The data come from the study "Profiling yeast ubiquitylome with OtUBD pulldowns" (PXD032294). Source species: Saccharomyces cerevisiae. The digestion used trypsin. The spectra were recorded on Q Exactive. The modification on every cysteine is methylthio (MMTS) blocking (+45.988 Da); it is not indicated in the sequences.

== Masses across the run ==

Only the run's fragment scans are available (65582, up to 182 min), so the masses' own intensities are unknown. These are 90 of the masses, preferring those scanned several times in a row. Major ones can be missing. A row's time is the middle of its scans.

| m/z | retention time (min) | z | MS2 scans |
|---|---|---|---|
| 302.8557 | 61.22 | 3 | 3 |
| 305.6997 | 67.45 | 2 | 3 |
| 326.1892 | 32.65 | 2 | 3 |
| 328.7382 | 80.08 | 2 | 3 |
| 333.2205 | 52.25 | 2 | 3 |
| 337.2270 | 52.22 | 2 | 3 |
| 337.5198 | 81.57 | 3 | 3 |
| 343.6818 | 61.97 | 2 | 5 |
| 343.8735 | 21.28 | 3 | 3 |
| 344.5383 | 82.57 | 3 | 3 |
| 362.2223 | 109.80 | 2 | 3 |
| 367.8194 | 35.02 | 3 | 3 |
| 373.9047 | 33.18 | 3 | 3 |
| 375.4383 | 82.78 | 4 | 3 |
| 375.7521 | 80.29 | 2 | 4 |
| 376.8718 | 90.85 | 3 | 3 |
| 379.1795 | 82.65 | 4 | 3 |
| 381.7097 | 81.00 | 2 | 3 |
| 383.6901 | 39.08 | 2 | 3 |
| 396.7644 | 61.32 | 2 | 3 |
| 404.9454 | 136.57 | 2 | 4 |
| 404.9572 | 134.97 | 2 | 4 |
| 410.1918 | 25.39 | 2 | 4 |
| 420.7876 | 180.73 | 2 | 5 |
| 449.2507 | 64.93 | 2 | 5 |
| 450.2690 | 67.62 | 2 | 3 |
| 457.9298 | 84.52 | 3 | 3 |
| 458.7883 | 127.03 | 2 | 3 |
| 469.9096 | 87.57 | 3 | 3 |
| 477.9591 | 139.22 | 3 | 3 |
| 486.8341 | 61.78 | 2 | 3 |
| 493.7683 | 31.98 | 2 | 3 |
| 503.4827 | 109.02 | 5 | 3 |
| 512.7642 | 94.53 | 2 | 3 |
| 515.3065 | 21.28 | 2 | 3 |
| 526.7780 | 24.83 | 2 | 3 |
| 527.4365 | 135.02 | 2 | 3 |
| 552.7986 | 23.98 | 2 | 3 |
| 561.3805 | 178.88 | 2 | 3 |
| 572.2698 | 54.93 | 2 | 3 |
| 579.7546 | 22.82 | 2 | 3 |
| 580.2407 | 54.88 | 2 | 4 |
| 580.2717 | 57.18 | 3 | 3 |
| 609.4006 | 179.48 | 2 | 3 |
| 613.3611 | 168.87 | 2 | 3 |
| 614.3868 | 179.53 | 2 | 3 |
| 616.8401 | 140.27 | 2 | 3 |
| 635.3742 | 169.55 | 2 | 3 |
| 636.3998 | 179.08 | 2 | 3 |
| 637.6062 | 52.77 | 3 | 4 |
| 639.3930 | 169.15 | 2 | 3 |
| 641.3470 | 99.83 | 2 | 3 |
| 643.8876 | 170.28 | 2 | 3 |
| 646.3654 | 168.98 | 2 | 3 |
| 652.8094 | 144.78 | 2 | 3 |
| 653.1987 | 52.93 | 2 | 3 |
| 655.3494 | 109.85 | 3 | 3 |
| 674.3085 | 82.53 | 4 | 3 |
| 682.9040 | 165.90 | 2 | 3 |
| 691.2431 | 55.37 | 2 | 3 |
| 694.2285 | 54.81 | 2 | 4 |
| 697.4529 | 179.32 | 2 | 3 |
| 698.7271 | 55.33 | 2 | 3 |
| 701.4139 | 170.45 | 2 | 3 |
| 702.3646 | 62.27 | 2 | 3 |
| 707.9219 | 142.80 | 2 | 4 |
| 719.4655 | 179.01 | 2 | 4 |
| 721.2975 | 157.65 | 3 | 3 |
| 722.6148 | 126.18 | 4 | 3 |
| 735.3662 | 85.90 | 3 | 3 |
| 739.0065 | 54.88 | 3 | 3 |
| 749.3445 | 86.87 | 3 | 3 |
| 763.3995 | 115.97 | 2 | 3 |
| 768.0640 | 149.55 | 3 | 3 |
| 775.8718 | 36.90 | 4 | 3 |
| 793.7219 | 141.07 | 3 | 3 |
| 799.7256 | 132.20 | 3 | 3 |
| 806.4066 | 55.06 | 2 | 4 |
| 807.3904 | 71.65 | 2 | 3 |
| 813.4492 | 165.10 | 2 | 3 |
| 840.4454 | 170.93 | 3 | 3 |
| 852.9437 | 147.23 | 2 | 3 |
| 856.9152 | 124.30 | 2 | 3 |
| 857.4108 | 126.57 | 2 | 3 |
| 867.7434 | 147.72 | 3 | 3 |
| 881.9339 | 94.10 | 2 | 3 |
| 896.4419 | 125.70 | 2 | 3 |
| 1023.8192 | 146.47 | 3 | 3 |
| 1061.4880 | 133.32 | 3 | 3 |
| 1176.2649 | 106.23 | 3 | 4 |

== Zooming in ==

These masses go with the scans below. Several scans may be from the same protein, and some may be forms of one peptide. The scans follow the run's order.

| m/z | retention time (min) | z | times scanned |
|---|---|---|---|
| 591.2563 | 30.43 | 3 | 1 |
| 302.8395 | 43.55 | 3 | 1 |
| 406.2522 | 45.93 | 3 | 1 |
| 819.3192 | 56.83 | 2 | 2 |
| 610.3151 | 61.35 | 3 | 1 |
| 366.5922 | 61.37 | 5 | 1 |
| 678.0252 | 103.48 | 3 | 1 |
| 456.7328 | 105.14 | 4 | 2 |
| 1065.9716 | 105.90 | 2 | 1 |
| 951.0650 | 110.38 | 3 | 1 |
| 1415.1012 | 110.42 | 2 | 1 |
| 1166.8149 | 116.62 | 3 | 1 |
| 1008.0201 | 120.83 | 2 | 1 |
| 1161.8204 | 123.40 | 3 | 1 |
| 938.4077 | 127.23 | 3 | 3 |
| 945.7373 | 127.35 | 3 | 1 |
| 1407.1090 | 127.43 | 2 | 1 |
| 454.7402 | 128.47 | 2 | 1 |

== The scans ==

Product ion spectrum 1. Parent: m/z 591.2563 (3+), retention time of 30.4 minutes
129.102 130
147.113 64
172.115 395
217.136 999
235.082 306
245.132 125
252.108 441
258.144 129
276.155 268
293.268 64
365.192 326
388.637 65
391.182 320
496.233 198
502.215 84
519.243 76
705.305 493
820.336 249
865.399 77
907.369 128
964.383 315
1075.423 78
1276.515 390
Leading candidate: MLNHPSQGSDDAQDEK
ID confidence: very high
From: Peptide transporter PTR2 (PTR2, P32901)
Fragment annotation:
* 129.102 = y1-H2O+
* 147.113 = y1+
* 217.136 = a2+
* 245.132 = b2+
* 252.108 = NH internal
* 258.144 = y2-H2O+
* 276.155 = y2+
* 365.192 = LNH internal
* 391.182 = y3+
* 496.233 = b4+
* 502.215 = y4-NH3+
* 519.243 = y4+
* 705.305 = y6+
* 820.336 = y7+
* 865.399 = b8+
* 907.369 = y8+
* 964.383 = y9+
* 1075.423 = y10-NH3+

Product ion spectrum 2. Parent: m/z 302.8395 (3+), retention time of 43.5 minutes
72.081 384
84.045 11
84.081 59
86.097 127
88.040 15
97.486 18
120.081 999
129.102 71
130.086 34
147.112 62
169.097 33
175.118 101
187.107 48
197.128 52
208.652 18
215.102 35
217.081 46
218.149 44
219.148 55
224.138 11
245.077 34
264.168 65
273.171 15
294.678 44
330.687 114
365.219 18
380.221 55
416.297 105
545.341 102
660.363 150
Leading candidate: FVDEIKR
ID confidence: very high
From: Peptide transporter PTR2 (PTR2, P32901)
Fragment annotation:
* 72.081 = imm(V)
* 84.045 = imm(E-H2O)
* 84.081 = imm(K-NH3)
* 86.097 = imm(L/I)
* 88.040 = imm(D)
* 120.081 = imm(F)
* 175.118 = y1+
* 187.107 = VD-CO internal
* 208.652 = y3++
* 215.102 = VD internal
* 217.081 = DE-CO internal
* 219.148 = a2+
* 245.077 = DE internal
* 264.168 = y4-H2O++
* 273.171 = y4++
* 330.687 = y5++
* 380.221 = y6++
* 416.297 = y3+
* 545.341 = y4+
* 660.363 = y5+

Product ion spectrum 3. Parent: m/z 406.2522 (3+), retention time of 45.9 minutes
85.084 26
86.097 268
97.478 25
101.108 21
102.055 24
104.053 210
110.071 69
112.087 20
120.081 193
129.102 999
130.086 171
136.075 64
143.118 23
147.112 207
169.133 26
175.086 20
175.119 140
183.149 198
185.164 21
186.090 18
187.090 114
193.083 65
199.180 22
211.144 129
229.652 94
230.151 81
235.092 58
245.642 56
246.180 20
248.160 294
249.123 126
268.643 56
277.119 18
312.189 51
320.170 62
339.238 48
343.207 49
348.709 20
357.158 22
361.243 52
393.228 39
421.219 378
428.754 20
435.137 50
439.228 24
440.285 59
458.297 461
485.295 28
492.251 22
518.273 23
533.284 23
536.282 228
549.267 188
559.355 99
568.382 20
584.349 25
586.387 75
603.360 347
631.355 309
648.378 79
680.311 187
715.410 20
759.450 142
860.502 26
Leading candidate: RYTPLKPITK
ID confidence: very high
From: Peptide transporter PTR2 (PTR2, P32901)
Fragment annotation:
* 86.097 = imm(L/I)
* 101.108 = imm(K)
* 112.087 = imm(R-NH3)
* 129.102 = y1-H2O+
* 130.086 = y1-NH3+
* 136.075 = imm(Y)
* 147.112 = y1+
* 183.149 = PL-CO internal
* 211.144 = PL internal
* 229.652 = y4++
* 230.151 = y2-H2O+
* 248.160 = y2+
* 312.189 = TPL internal
* 320.170 = b2+
* 339.238 = PLK internal
* 361.243 = y3+
* 393.228 = a3+
* 421.219 = b3+
* 428.754 = b7++
* 440.285 = y4-H2O+
* 458.297 = y4+
* 485.295 = b8++
* 518.273 = b4+
* 568.382 = y5-H2O+
* 586.387 = y5+
* 603.360 = a5+
* 631.355 = b5+
* 759.450 = b6+

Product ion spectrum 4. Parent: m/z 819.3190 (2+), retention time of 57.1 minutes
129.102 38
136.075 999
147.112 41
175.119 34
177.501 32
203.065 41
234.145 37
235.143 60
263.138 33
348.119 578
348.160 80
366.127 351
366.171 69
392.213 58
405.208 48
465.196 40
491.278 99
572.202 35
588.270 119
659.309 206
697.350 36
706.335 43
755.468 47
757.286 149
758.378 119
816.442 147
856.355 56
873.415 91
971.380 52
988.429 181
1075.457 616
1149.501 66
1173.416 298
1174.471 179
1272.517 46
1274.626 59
Leading candidate: DSYVSDDVANS(+79.97)TER
ID confidence: high
From: Peptide transporter PTR2 (PTR2, P32901)
Fragment annotation:
* 136.075 = imm(Y)
* 175.119 = y1+
* 203.065 = b2+
* 235.143 = YV-CO internal
* 263.138 = YV internal
* 348.119 = b3-H2O+
* 366.127 = b3+
* 405.208 = y3+
* 465.196 = b4+
* 572.202 = y4+
* 588.270 = y5-H3PO4+
* 659.309 = y6-H3PO4+
* 757.286 = y6+
* 758.378 = y7-H3PO4+
* 856.355 = y7+
* 971.380 = y8+
* 988.429 = y9-H3PO4+
* 1075.457 = y10-H3PO4+
* 1272.517 = y11+

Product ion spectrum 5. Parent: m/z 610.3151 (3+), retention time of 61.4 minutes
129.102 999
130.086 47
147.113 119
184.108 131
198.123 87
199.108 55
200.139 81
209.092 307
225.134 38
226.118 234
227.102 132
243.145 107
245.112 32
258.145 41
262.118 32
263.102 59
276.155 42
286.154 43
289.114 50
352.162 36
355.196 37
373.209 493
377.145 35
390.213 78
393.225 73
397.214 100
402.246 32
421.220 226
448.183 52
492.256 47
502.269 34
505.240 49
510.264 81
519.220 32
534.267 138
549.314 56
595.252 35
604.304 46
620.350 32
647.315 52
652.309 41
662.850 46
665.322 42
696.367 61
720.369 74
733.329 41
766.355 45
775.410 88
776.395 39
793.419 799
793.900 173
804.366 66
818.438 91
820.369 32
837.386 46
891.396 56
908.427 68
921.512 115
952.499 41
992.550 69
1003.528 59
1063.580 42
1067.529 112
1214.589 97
Leading candidate: NKFDFNAAKPSVHPEK
ID confidence: very high
From: Peptide transporter PTR2 (PTR2, P32901)
Fragment annotation:
* 129.102 = y1-H2O+
* 130.086 = y1-NH3+
* 147.113 = y1+
* 199.108 = PE-CO internal
* 200.139 = AK internal
* 209.092 = PE-H2O internal
* 225.134 = b2-H2O+
* 226.118 = b2-NH3+
* 227.102 = PE internal
* 243.145 = b2+
* 258.145 = y2-H2O+
* 262.118 = FN internal
* 263.102 = FD internal
* 276.155 = y2+
* 355.196 = y3-H2O+
* 373.209 = y3+
* 377.145 = DFN internal
* 390.213 = b3+
* 397.214 = y7++
* 421.220 = PSVH internal
* 448.183 = DFNA internal
* 492.256 = y4-H2O+
* 505.240 = b4+
* 510.264 = y4+
* 647.315 = PSVHPE internal
* 652.309 = b5+
* 662.850 = y12++
* 696.367 = y6+
* 720.369 = y13++
* 766.355 = b6+
* 775.410 = y7-H2O+
* 776.395 = y7-NH3+
* 793.419 = y7+
* 793.900 = y14++
* 820.369 = b7-NH3+
* 837.386 = b7+
* 891.396 = b8-NH3+
* 908.427 = b8+
* 921.512 = y8+
* 992.550 = y9+
* 1063.580 = y10+

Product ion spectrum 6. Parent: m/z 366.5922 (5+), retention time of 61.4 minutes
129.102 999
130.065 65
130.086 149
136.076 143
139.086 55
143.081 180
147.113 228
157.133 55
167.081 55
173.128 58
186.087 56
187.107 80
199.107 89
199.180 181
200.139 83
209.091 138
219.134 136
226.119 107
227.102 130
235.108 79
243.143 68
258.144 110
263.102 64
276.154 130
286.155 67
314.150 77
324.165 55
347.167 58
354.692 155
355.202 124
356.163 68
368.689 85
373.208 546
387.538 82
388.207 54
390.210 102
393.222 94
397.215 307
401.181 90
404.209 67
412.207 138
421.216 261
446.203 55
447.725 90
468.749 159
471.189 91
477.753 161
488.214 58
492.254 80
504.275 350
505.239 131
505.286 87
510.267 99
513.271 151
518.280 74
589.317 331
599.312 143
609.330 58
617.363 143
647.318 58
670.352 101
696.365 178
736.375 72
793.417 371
Same neutral mass as scan 5, at another charge and at about the same time. The peaks in common include scan 5's b4+, y1+, y2+, y3+, y4+, y6+, y7+ and y7++.
Leading candidate: NKFDFNAAKPSVHPEK
ID confidence: very high
From: Peptide transporter PTR2 (PTR2, P32901)
Fragment annotation:
* 129.102 = y1-H2O+
* 130.086 = y1-NH3+
* 147.113 = y1+
* 187.107 = y3++
* 226.119 = b2-NH3+
* 243.143 = b2+
* 258.144 = y2-H2O+
* 276.154 = y2+
* 324.165 = SVH internal
* 355.202 = y10+++
* 373.208 = y3+
* 388.207 = y7-H2O++
* 390.210 = b3+
* 393.222 = y11+++
* 397.215 = y7++
* 421.216 = PSVH internal
* 446.203 = b8-NH3++
* 488.214 = b4-NH3+
* 492.254 = y4-H2O+
* 505.239 = b4+
* 510.267 = y4+
* 589.317 = y11++
* 609.330 = y5+
* 696.365 = y6+
* 793.417 = y7+

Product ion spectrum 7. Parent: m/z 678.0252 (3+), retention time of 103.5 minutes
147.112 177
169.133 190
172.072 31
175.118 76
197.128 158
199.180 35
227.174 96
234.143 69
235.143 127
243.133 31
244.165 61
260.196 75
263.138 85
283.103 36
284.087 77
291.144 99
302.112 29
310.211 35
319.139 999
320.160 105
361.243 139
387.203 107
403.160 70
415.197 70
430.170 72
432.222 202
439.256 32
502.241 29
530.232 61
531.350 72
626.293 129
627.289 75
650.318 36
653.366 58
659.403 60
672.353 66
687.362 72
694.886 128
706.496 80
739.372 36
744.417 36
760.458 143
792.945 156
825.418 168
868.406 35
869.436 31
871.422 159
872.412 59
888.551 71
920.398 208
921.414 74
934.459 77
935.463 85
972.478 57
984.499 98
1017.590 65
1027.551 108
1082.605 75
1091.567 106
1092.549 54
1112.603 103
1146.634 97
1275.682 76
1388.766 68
Leading candidate: QGDFPVIEEEKTQAVTLK
ID confidence: very high
From: Peptide transporter PTR2 (PTR2, P32901)
Fragment annotation:
* 147.112 = y1+
* 260.196 = y2+
* 283.103 = b3-H2O+
* 284.087 = b3-NH3+
* 310.211 = PVI internal
* 361.243 = y3+
* 430.170 = b4-H2O+
* 439.256 = PVIE internal
* 531.350 = y5+
* 626.293 = b6-H2O+
* 659.403 = y6+
* 672.353 = precursor-NH3+++
* 694.886 = y12++
* 739.372 = b7-H2O+
* 744.417 = y13++
* 760.458 = y7+
* 792.945 = y14++
* 868.406 = b8-H2O+
* 888.551 = y8+
* 934.459 = b17-H2O++
* 1017.590 = y9+
* 1146.634 = y10+
* 1275.682 = y11+
* 1388.766 = y12+

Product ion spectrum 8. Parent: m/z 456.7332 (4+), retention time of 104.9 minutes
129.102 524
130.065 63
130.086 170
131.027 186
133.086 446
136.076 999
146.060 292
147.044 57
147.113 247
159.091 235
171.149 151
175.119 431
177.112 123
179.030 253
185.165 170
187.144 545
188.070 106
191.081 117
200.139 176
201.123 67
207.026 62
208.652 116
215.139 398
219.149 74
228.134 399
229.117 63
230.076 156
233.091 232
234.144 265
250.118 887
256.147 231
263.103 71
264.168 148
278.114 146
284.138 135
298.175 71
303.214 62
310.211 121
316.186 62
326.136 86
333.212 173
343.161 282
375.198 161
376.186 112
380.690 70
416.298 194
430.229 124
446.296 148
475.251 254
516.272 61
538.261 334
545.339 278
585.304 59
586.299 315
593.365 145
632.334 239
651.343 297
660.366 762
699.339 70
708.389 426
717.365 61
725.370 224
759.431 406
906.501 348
Compared with scan 2, the neutral mass is about 917.41 Da heavier. Shared peaks include that scan's y1+, y3+, y3++, y4+ and y5+.
Leading candidate: NYPWNDKFVDEIKR
ID confidence: very high
From: Peptide transporter PTR2 (PTR2, P32901)
Fragment annotation:
* 136.076 = imm(Y)
* 159.091 = imm(W)
* 175.119 = y1+
* 200.139 = y3-NH3++
* 208.652 = y3++
* 250.118 = a2+
* 264.168 = y4-H2O++
* 278.114 = b2+
* 303.214 = y2+
* 416.298 = y3+
* 516.272 = y12+++
* 545.339 = y4+
* 632.334 = y10++
* 660.366 = y5+
* 725.370 = y11++
* 759.431 = y6+
* 906.501 = y7+

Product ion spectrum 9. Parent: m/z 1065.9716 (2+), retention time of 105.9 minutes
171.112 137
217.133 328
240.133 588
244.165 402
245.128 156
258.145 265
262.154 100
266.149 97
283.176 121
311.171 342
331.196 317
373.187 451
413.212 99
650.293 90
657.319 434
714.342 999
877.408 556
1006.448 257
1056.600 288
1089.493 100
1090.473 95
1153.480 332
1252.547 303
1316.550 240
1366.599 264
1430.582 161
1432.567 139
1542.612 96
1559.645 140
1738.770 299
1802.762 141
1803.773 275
Leading candidate: GLSAPFQNYM(+15.99)EYGPNDSPK
ID confidence: very high
From: Peptide transporter PTR2 (PTR2, P32901)
Fragment annotation:
* 171.112 = b2+
* 217.133 = PF-CO internal
* 240.133 = b3-H2O+
* 244.165 = y2+
* 245.128 = PF internal
* 258.145 = b3+
* 311.171 = b4-H2O+
* 331.196 = y3+
* 373.187 = PFQ internal
* 650.293 = PFQNY internal
* 657.319 = y6+
* 714.342 = y7+
* 877.408 = y8+
* 1006.448 = y9+
* 1153.480 = y10+
* 1252.547 = y11-CH4SO+
* 1316.550 = y11+
* 1430.582 = y12+
* 1738.770 = y15-CH4SO+
* 1802.762 = y15+
* 1803.773 = y15+ iso1

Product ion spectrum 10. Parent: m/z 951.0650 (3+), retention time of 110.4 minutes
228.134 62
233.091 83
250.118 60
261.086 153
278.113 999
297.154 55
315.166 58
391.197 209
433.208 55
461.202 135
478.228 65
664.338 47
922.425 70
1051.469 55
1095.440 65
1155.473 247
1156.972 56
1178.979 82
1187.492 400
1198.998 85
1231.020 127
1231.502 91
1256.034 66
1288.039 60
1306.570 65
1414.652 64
Leading candidate: YNLSPSPEDEDFEGPTEEEM(+15.99)QTLR, carrying a sodium ion in place of a proton (+21.982 Da) at an undetermined site
ID confidence: low
From: Peptide transporter PTR2 (PTR2, P32901), if the peptide is right
Fragment annotation:
* 228.134 = NL internal
* 250.118 = a2+
* 261.086 = b2-NH3+
* 278.113 = b2+
* 297.154 = NLS-H2O internal
* 315.166 = NLS internal
* 391.197 = b3+
* 461.202 = b4-NH3+
* 478.228 = b4+
* 664.338 = y5+
* 922.425 = y7+
* 1051.469 = y8+
* 1095.440 = y18++
* 1178.979 = y20-NH3++
* 1187.492 = y20++

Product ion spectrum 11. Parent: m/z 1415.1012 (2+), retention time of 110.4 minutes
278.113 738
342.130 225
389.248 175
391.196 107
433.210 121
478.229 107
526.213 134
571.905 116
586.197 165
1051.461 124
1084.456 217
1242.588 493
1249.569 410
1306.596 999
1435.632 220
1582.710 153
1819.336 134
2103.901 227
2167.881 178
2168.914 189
Leading candidate: YNLSPSPEDEDFEGPTEEEM(+15.99)QTLR
ID confidence: high
From: Peptide transporter PTR2 (PTR2, P32901)
Fragment annotation:
* 278.113 = b2+
* 342.130 = PED internal
* 389.248 = y3+
* 391.196 = b3+
* 478.229 = b4+
* 526.213 = PSPED internal
* 586.197 = PEDED internal
* 1051.461 = y8+
* 1084.456 = y18++
* 1242.588 = y11-CH4SO+
* 1249.569 = y10+
* 1306.596 = y11+
* 1435.632 = y12+
* 1582.710 = y13+
* 2103.901 = y18-CH4SO+
* 2167.881 = y18+

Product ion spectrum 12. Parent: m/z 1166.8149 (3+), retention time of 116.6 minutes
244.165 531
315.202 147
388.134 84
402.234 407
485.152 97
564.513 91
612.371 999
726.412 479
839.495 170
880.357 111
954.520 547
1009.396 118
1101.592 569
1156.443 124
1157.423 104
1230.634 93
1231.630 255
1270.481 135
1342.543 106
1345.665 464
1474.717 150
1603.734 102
Leading candidate: KYNDTEEEM(+15.99)NAM(+15.99)DYEEEDEFDLNPISAPK
ID confidence: very high
From: Peptide transporter PTR2 (PTR2, P32901)
Fragment annotation:
* 244.165 = y2+
* 315.202 = y3+
* 388.134 = EEE internal
* 402.234 = y4+
* 612.371 = y6+
* 726.412 = y7+
* 839.495 = y8+
* 880.357 = b7+
* 954.520 = y9+
* 1009.396 = b8+
* 1101.592 = y10+
* 1156.443 = b9+
* 1230.634 = y11+
* 1270.481 = b10+
* 1345.665 = y12+
* 1474.717 = y13+
* 1603.734 = y14+

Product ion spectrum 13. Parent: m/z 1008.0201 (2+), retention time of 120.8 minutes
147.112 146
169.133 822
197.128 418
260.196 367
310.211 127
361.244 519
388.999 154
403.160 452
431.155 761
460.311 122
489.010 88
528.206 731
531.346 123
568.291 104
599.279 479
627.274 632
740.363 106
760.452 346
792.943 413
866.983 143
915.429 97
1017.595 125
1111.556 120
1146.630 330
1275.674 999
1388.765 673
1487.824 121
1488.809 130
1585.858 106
Against scan 7, the neutral mass is about 17.03 Da lighter. The peaks in common include that scan's y3+, y5+, y7+, y9+, y10+, y11+, y12+ and y14++.
Leading candidate: (-17.03)-QGDFPVIEEEKTQAVTLK
ID confidence: very high
From: Peptide transporter PTR2 (PTR2, P32901)
Fragment annotation:
* 147.112 = y1+
* 169.133 = PV-CO internal
* 197.128 = PV internal
* 260.196 = y2+
* 310.211 = PVI internal
* 361.244 = y3+
* 403.160 = a4+
* 431.155 = b4+
* 460.311 = y4+
* 528.206 = b5+
* 531.346 = y5+
* 568.291 = PVIEE internal
* 599.279 = a6+
* 627.274 = b6+
* 740.363 = b7+
* 760.452 = y7+
* 792.943 = y14++
* 1017.595 = y9+
* 1146.630 = y10+
* 1275.674 = y11+
* 1388.765 = y12+
* 1487.824 = y13+

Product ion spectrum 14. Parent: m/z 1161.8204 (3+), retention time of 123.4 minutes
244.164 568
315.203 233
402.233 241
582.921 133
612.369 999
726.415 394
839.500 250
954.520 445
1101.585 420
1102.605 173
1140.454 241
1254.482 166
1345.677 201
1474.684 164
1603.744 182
Leading candidate: KYNDTEEEMNAM(+15.99)DYEEEDEFDLNPISAPK as its M+1 isotope
ID confidence: high
From: Peptide transporter PTR2 (PTR2, P32901)
Fragment annotation:
* 244.164 = y2+
* 315.203 = y3+
* 402.233 = y4+
* 612.369 = y6+
* 726.415 = y7+
* 839.500 = y8+
* 954.520 = y9+
* 1101.585 = y10+
* 1140.454 = b9+
* 1254.482 = b10+
* 1345.677 = y12+
* 1474.684 = y13+
* 1603.744 = y14+

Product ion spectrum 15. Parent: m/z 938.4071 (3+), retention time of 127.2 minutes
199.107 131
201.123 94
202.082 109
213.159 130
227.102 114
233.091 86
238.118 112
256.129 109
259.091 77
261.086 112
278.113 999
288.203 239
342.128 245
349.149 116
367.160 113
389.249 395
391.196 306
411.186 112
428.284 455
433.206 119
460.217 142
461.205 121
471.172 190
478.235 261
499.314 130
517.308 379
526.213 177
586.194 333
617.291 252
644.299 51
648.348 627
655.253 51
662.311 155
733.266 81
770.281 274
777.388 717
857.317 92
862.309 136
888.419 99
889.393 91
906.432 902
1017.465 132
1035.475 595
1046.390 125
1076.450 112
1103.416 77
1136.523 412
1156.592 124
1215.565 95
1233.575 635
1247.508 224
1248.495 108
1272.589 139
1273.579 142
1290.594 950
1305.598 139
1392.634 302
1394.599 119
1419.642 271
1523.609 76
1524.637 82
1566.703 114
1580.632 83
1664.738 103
Relative to scan 11, this peptide measures about 15.99 Da lighter. Recurring here: that scan's b2+, b3+ and y3+. Moved by the same mass: that scan's y8+ to 1035.475, y10+ to 1233.575, y11+ to 1290.594, y12+ to 1419.642, y13+ to 1566.703.
Leading candidate: YNLSPSPEDEDFEGPTEEEMQTLR
ID confidence: very high
From: Peptide transporter PTR2 (PTR2, P32901)
Fragment annotation:
* 199.107 = PT internal
* 201.123 = LS internal
* 227.102 = PE internal
* 238.118 = GPT-H2O internal
* 256.129 = GPT internal
* 259.091 = EE internal
* 261.086 = b2-NH3+
* 278.113 = b2+
* 288.203 = y2+
* 342.128 = PED internal
* 389.249 = y3+
* 391.196 = b3+
* 411.186 = PSPE internal
* 460.217 = b4-H2O+
* 461.205 = b4-NH3+
* 471.172 = PEDE internal
* 517.308 = y4+
* 526.213 = PSPED internal
* 586.194 = PEDED internal
* 617.291 = y10++
* 644.299 = b6-H2O+
* 648.348 = y5+
* 655.253 = PSPEDE internal
* 662.311 = b6+
* 733.266 = PEDEDF internal
* 777.388 = y6+
* 906.432 = y7+
* 1017.465 = y8-H2O+
* 1035.475 = y8+
* 1076.450 = y18++
* 1136.523 = y9+
* 1215.565 = y10-H2O+
* 1233.575 = y10+
* 1247.508 = b11+
* 1272.589 = y11-H2O+
* 1273.579 = y11-NH3+
* 1290.594 = y11+
* 1419.642 = y12+
* 1523.609 = b13+
* 1566.703 = y13+
* 1580.632 = b14+

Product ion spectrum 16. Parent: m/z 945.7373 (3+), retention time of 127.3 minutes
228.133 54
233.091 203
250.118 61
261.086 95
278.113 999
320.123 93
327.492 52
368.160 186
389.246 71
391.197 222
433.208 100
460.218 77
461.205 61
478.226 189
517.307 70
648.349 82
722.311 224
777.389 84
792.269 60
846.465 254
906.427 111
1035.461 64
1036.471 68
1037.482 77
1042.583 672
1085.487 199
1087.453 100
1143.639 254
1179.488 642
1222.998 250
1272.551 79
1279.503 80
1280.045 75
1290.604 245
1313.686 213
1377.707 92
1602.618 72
Compared with scan 15, the neutral mass is about 21.99 Da heavier. The peaks in common include that scan's b3+, y3+, y4+, y5+, y6+, y7+, y8+ and y11+. Moved by the same mass, divided by the ion's charge: that scan's b14+ to 1602.618, y18++ to 1087.453.
Leading candidate: YNLSPSPEDEDFEGPTEEEMQTLR + a sodium ion in place of a proton (+21.982 Da) (site open)
ID confidence: high
From: Peptide transporter PTR2 (PTR2, P32901)
Fragment annotation:
* 228.133 = NL internal
* 250.118 = a2+
* 261.086 = b2-NH3+
* 278.113 = b2+
* 389.246 = y3+
* 391.197 = b3+
* 460.218 = b4-H2O+
* 461.205 = b4-NH3+
* 478.226 = b4+
* 517.307 = y4+
* 648.349 = y5+
* 777.389 = y6+
* 906.427 = y7+
* 1035.461 = y8+
* 1036.471 = y8+ iso1
* 1037.482 = y8+ iso2
* 1087.453 = y18++
* 1179.488 = y20++
* 1222.998 = y21++
* 1290.604 = y11+
* 1602.618 = b14+

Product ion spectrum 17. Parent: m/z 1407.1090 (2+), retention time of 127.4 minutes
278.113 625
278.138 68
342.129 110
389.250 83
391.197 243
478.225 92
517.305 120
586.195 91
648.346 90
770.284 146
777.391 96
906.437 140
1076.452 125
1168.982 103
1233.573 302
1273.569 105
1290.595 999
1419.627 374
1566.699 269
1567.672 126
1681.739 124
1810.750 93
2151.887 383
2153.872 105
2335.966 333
Same neutral mass as scan 15, in a different charge state and at about the same time. Shared peaks include scan 15's y5+, y6+, y7+, y10+, y11+, y12+, y13+ and y18++.
Leading candidate: YNLSPSPEDEDFEGPTEEEMQTLR
ID confidence: very high
From: Peptide transporter PTR2 (PTR2, P32901)
Fragment annotation:
* 278.113 = b2+
* 342.129 = PED internal
* 389.250 = y3+
* 391.197 = b3+
* 478.225 = b4+
* 517.305 = y4+
* 586.195 = PEDED internal
* 648.346 = y5+
* 777.391 = y6+
* 906.437 = y7+
* 1076.452 = y18++
* 1233.573 = y10+
* 1273.569 = y11-NH3+
* 1290.595 = y11+
* 1419.627 = y12+
* 1566.699 = y13+
* 1681.739 = y14+
* 1810.750 = y15+
* 2151.887 = y18+
* 2335.966 = y20+

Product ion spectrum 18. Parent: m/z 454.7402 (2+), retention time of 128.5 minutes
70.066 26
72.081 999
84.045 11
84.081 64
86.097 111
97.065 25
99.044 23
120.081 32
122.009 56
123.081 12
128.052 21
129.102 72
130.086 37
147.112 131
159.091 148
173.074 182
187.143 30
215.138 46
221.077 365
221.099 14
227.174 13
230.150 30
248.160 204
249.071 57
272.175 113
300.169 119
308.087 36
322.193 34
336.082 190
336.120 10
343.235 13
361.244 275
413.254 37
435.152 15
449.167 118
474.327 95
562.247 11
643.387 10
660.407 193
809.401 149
Leading candidate: VCWILTK
ID confidence: very high
From: Peptide transporter PTR2 (PTR2, P32901)
Fragment annotation:
* 72.081 = imm(V)
* 84.081 = imm(K-NH3)
* 86.097 = imm(L/I)
* 129.102 = y1-H2O+
* 130.086 = y1-NH3+
* 147.112 = y1+
* 159.091 = imm(W)
* 187.143 = LT-CO internal
* 215.138 = LT internal
* 221.077 = a2+
* 227.174 = IL internal
* 230.150 = y2-H2O+
* 248.160 = y2+
* 249.071 = b2+
* 272.175 = WI-CO internal
* 300.169 = WI internal
* 308.087 = CW-CO internal
* 322.193 = y5-NH3++
* 336.082 = CW internal
* 343.235 = y3-H2O+
* 361.244 = y3+
* 413.254 = WIL internal
* 435.152 = b3+
* 449.167 = CWI internal
* 474.327 = y4+
* 562.247 = CWIL internal
* 660.407 = y5+
* 809.401 = y6+

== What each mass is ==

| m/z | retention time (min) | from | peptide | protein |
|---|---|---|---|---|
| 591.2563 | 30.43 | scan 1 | MLNHPSQGSDDAQDEK | PTR2 |
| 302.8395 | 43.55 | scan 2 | FVDEIKR | PTR2 |
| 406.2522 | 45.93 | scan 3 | RYTPLKPITK | PTR2 |
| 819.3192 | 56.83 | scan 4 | DSYVSDDVANS(+79.97)TER | PTR2 |
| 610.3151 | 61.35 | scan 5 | NKFDFNAAKPSVHPEK | PTR2 |
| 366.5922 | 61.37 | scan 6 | NKFDFNAAKPSVHPEK | PTR2 |
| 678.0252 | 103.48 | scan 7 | QGDFPVIEEEKTQAVTLK | PTR2 |
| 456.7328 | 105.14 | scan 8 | NYPWNDKFVDEIKR | PTR2 |
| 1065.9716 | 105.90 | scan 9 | GLSAPFQNYM(+15.99)EYGPNDSPK | PTR2 |
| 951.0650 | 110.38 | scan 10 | YNLSPSPEDEDFEGPTEEEM(+15.99)QTLR plus a sodium ion in place of a proton (+21.982 Da), site not determined (only a guess) | PTR2, if the peptide is right |
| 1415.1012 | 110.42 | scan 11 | YNLSPSPEDEDFEGPTEEEM(+15.99)QTLR | PTR2 |
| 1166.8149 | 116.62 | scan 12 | KYNDTEEEM(+15.99)NAM(+15.99)DYEEEDEFDLNPISAPK | PTR2 |
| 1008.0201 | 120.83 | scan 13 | (-17.03)-QGDFPVIEEEKTQAVTLK | PTR2 |
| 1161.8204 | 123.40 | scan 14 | KYNDTEEEMNAM(+15.99)DYEEEDEFDLNPISAPK as its M+1 isotope | PTR2 |
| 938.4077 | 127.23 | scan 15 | YNLSPSPEDEDFEGPTEEEMQTLR | PTR2 |
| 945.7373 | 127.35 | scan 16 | YNLSPSPEDEDFEGPTEEEMQTLR, carrying a sodium ion in place of a proton (+21.982 Da) at an undetermined site | PTR2 |
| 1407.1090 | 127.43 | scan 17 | YNLSPSPEDEDFEGPTEEEMQTLR | PTR2 |
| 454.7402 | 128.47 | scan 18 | VCWILTK | PTR2 |

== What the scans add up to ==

- Scans 1, 2, 3, 4, 5, 6, 7, 8, 9, 11, 12, 13, 14, 15, 16, 17 and 18: 11 peptides of Peptide transporter PTR2 (PTR2, P32901). These scans cover residues 1-72, 98-116, 311-347, 414-423 and 554-582 of its 601 residues. Scan 10 may belong here too.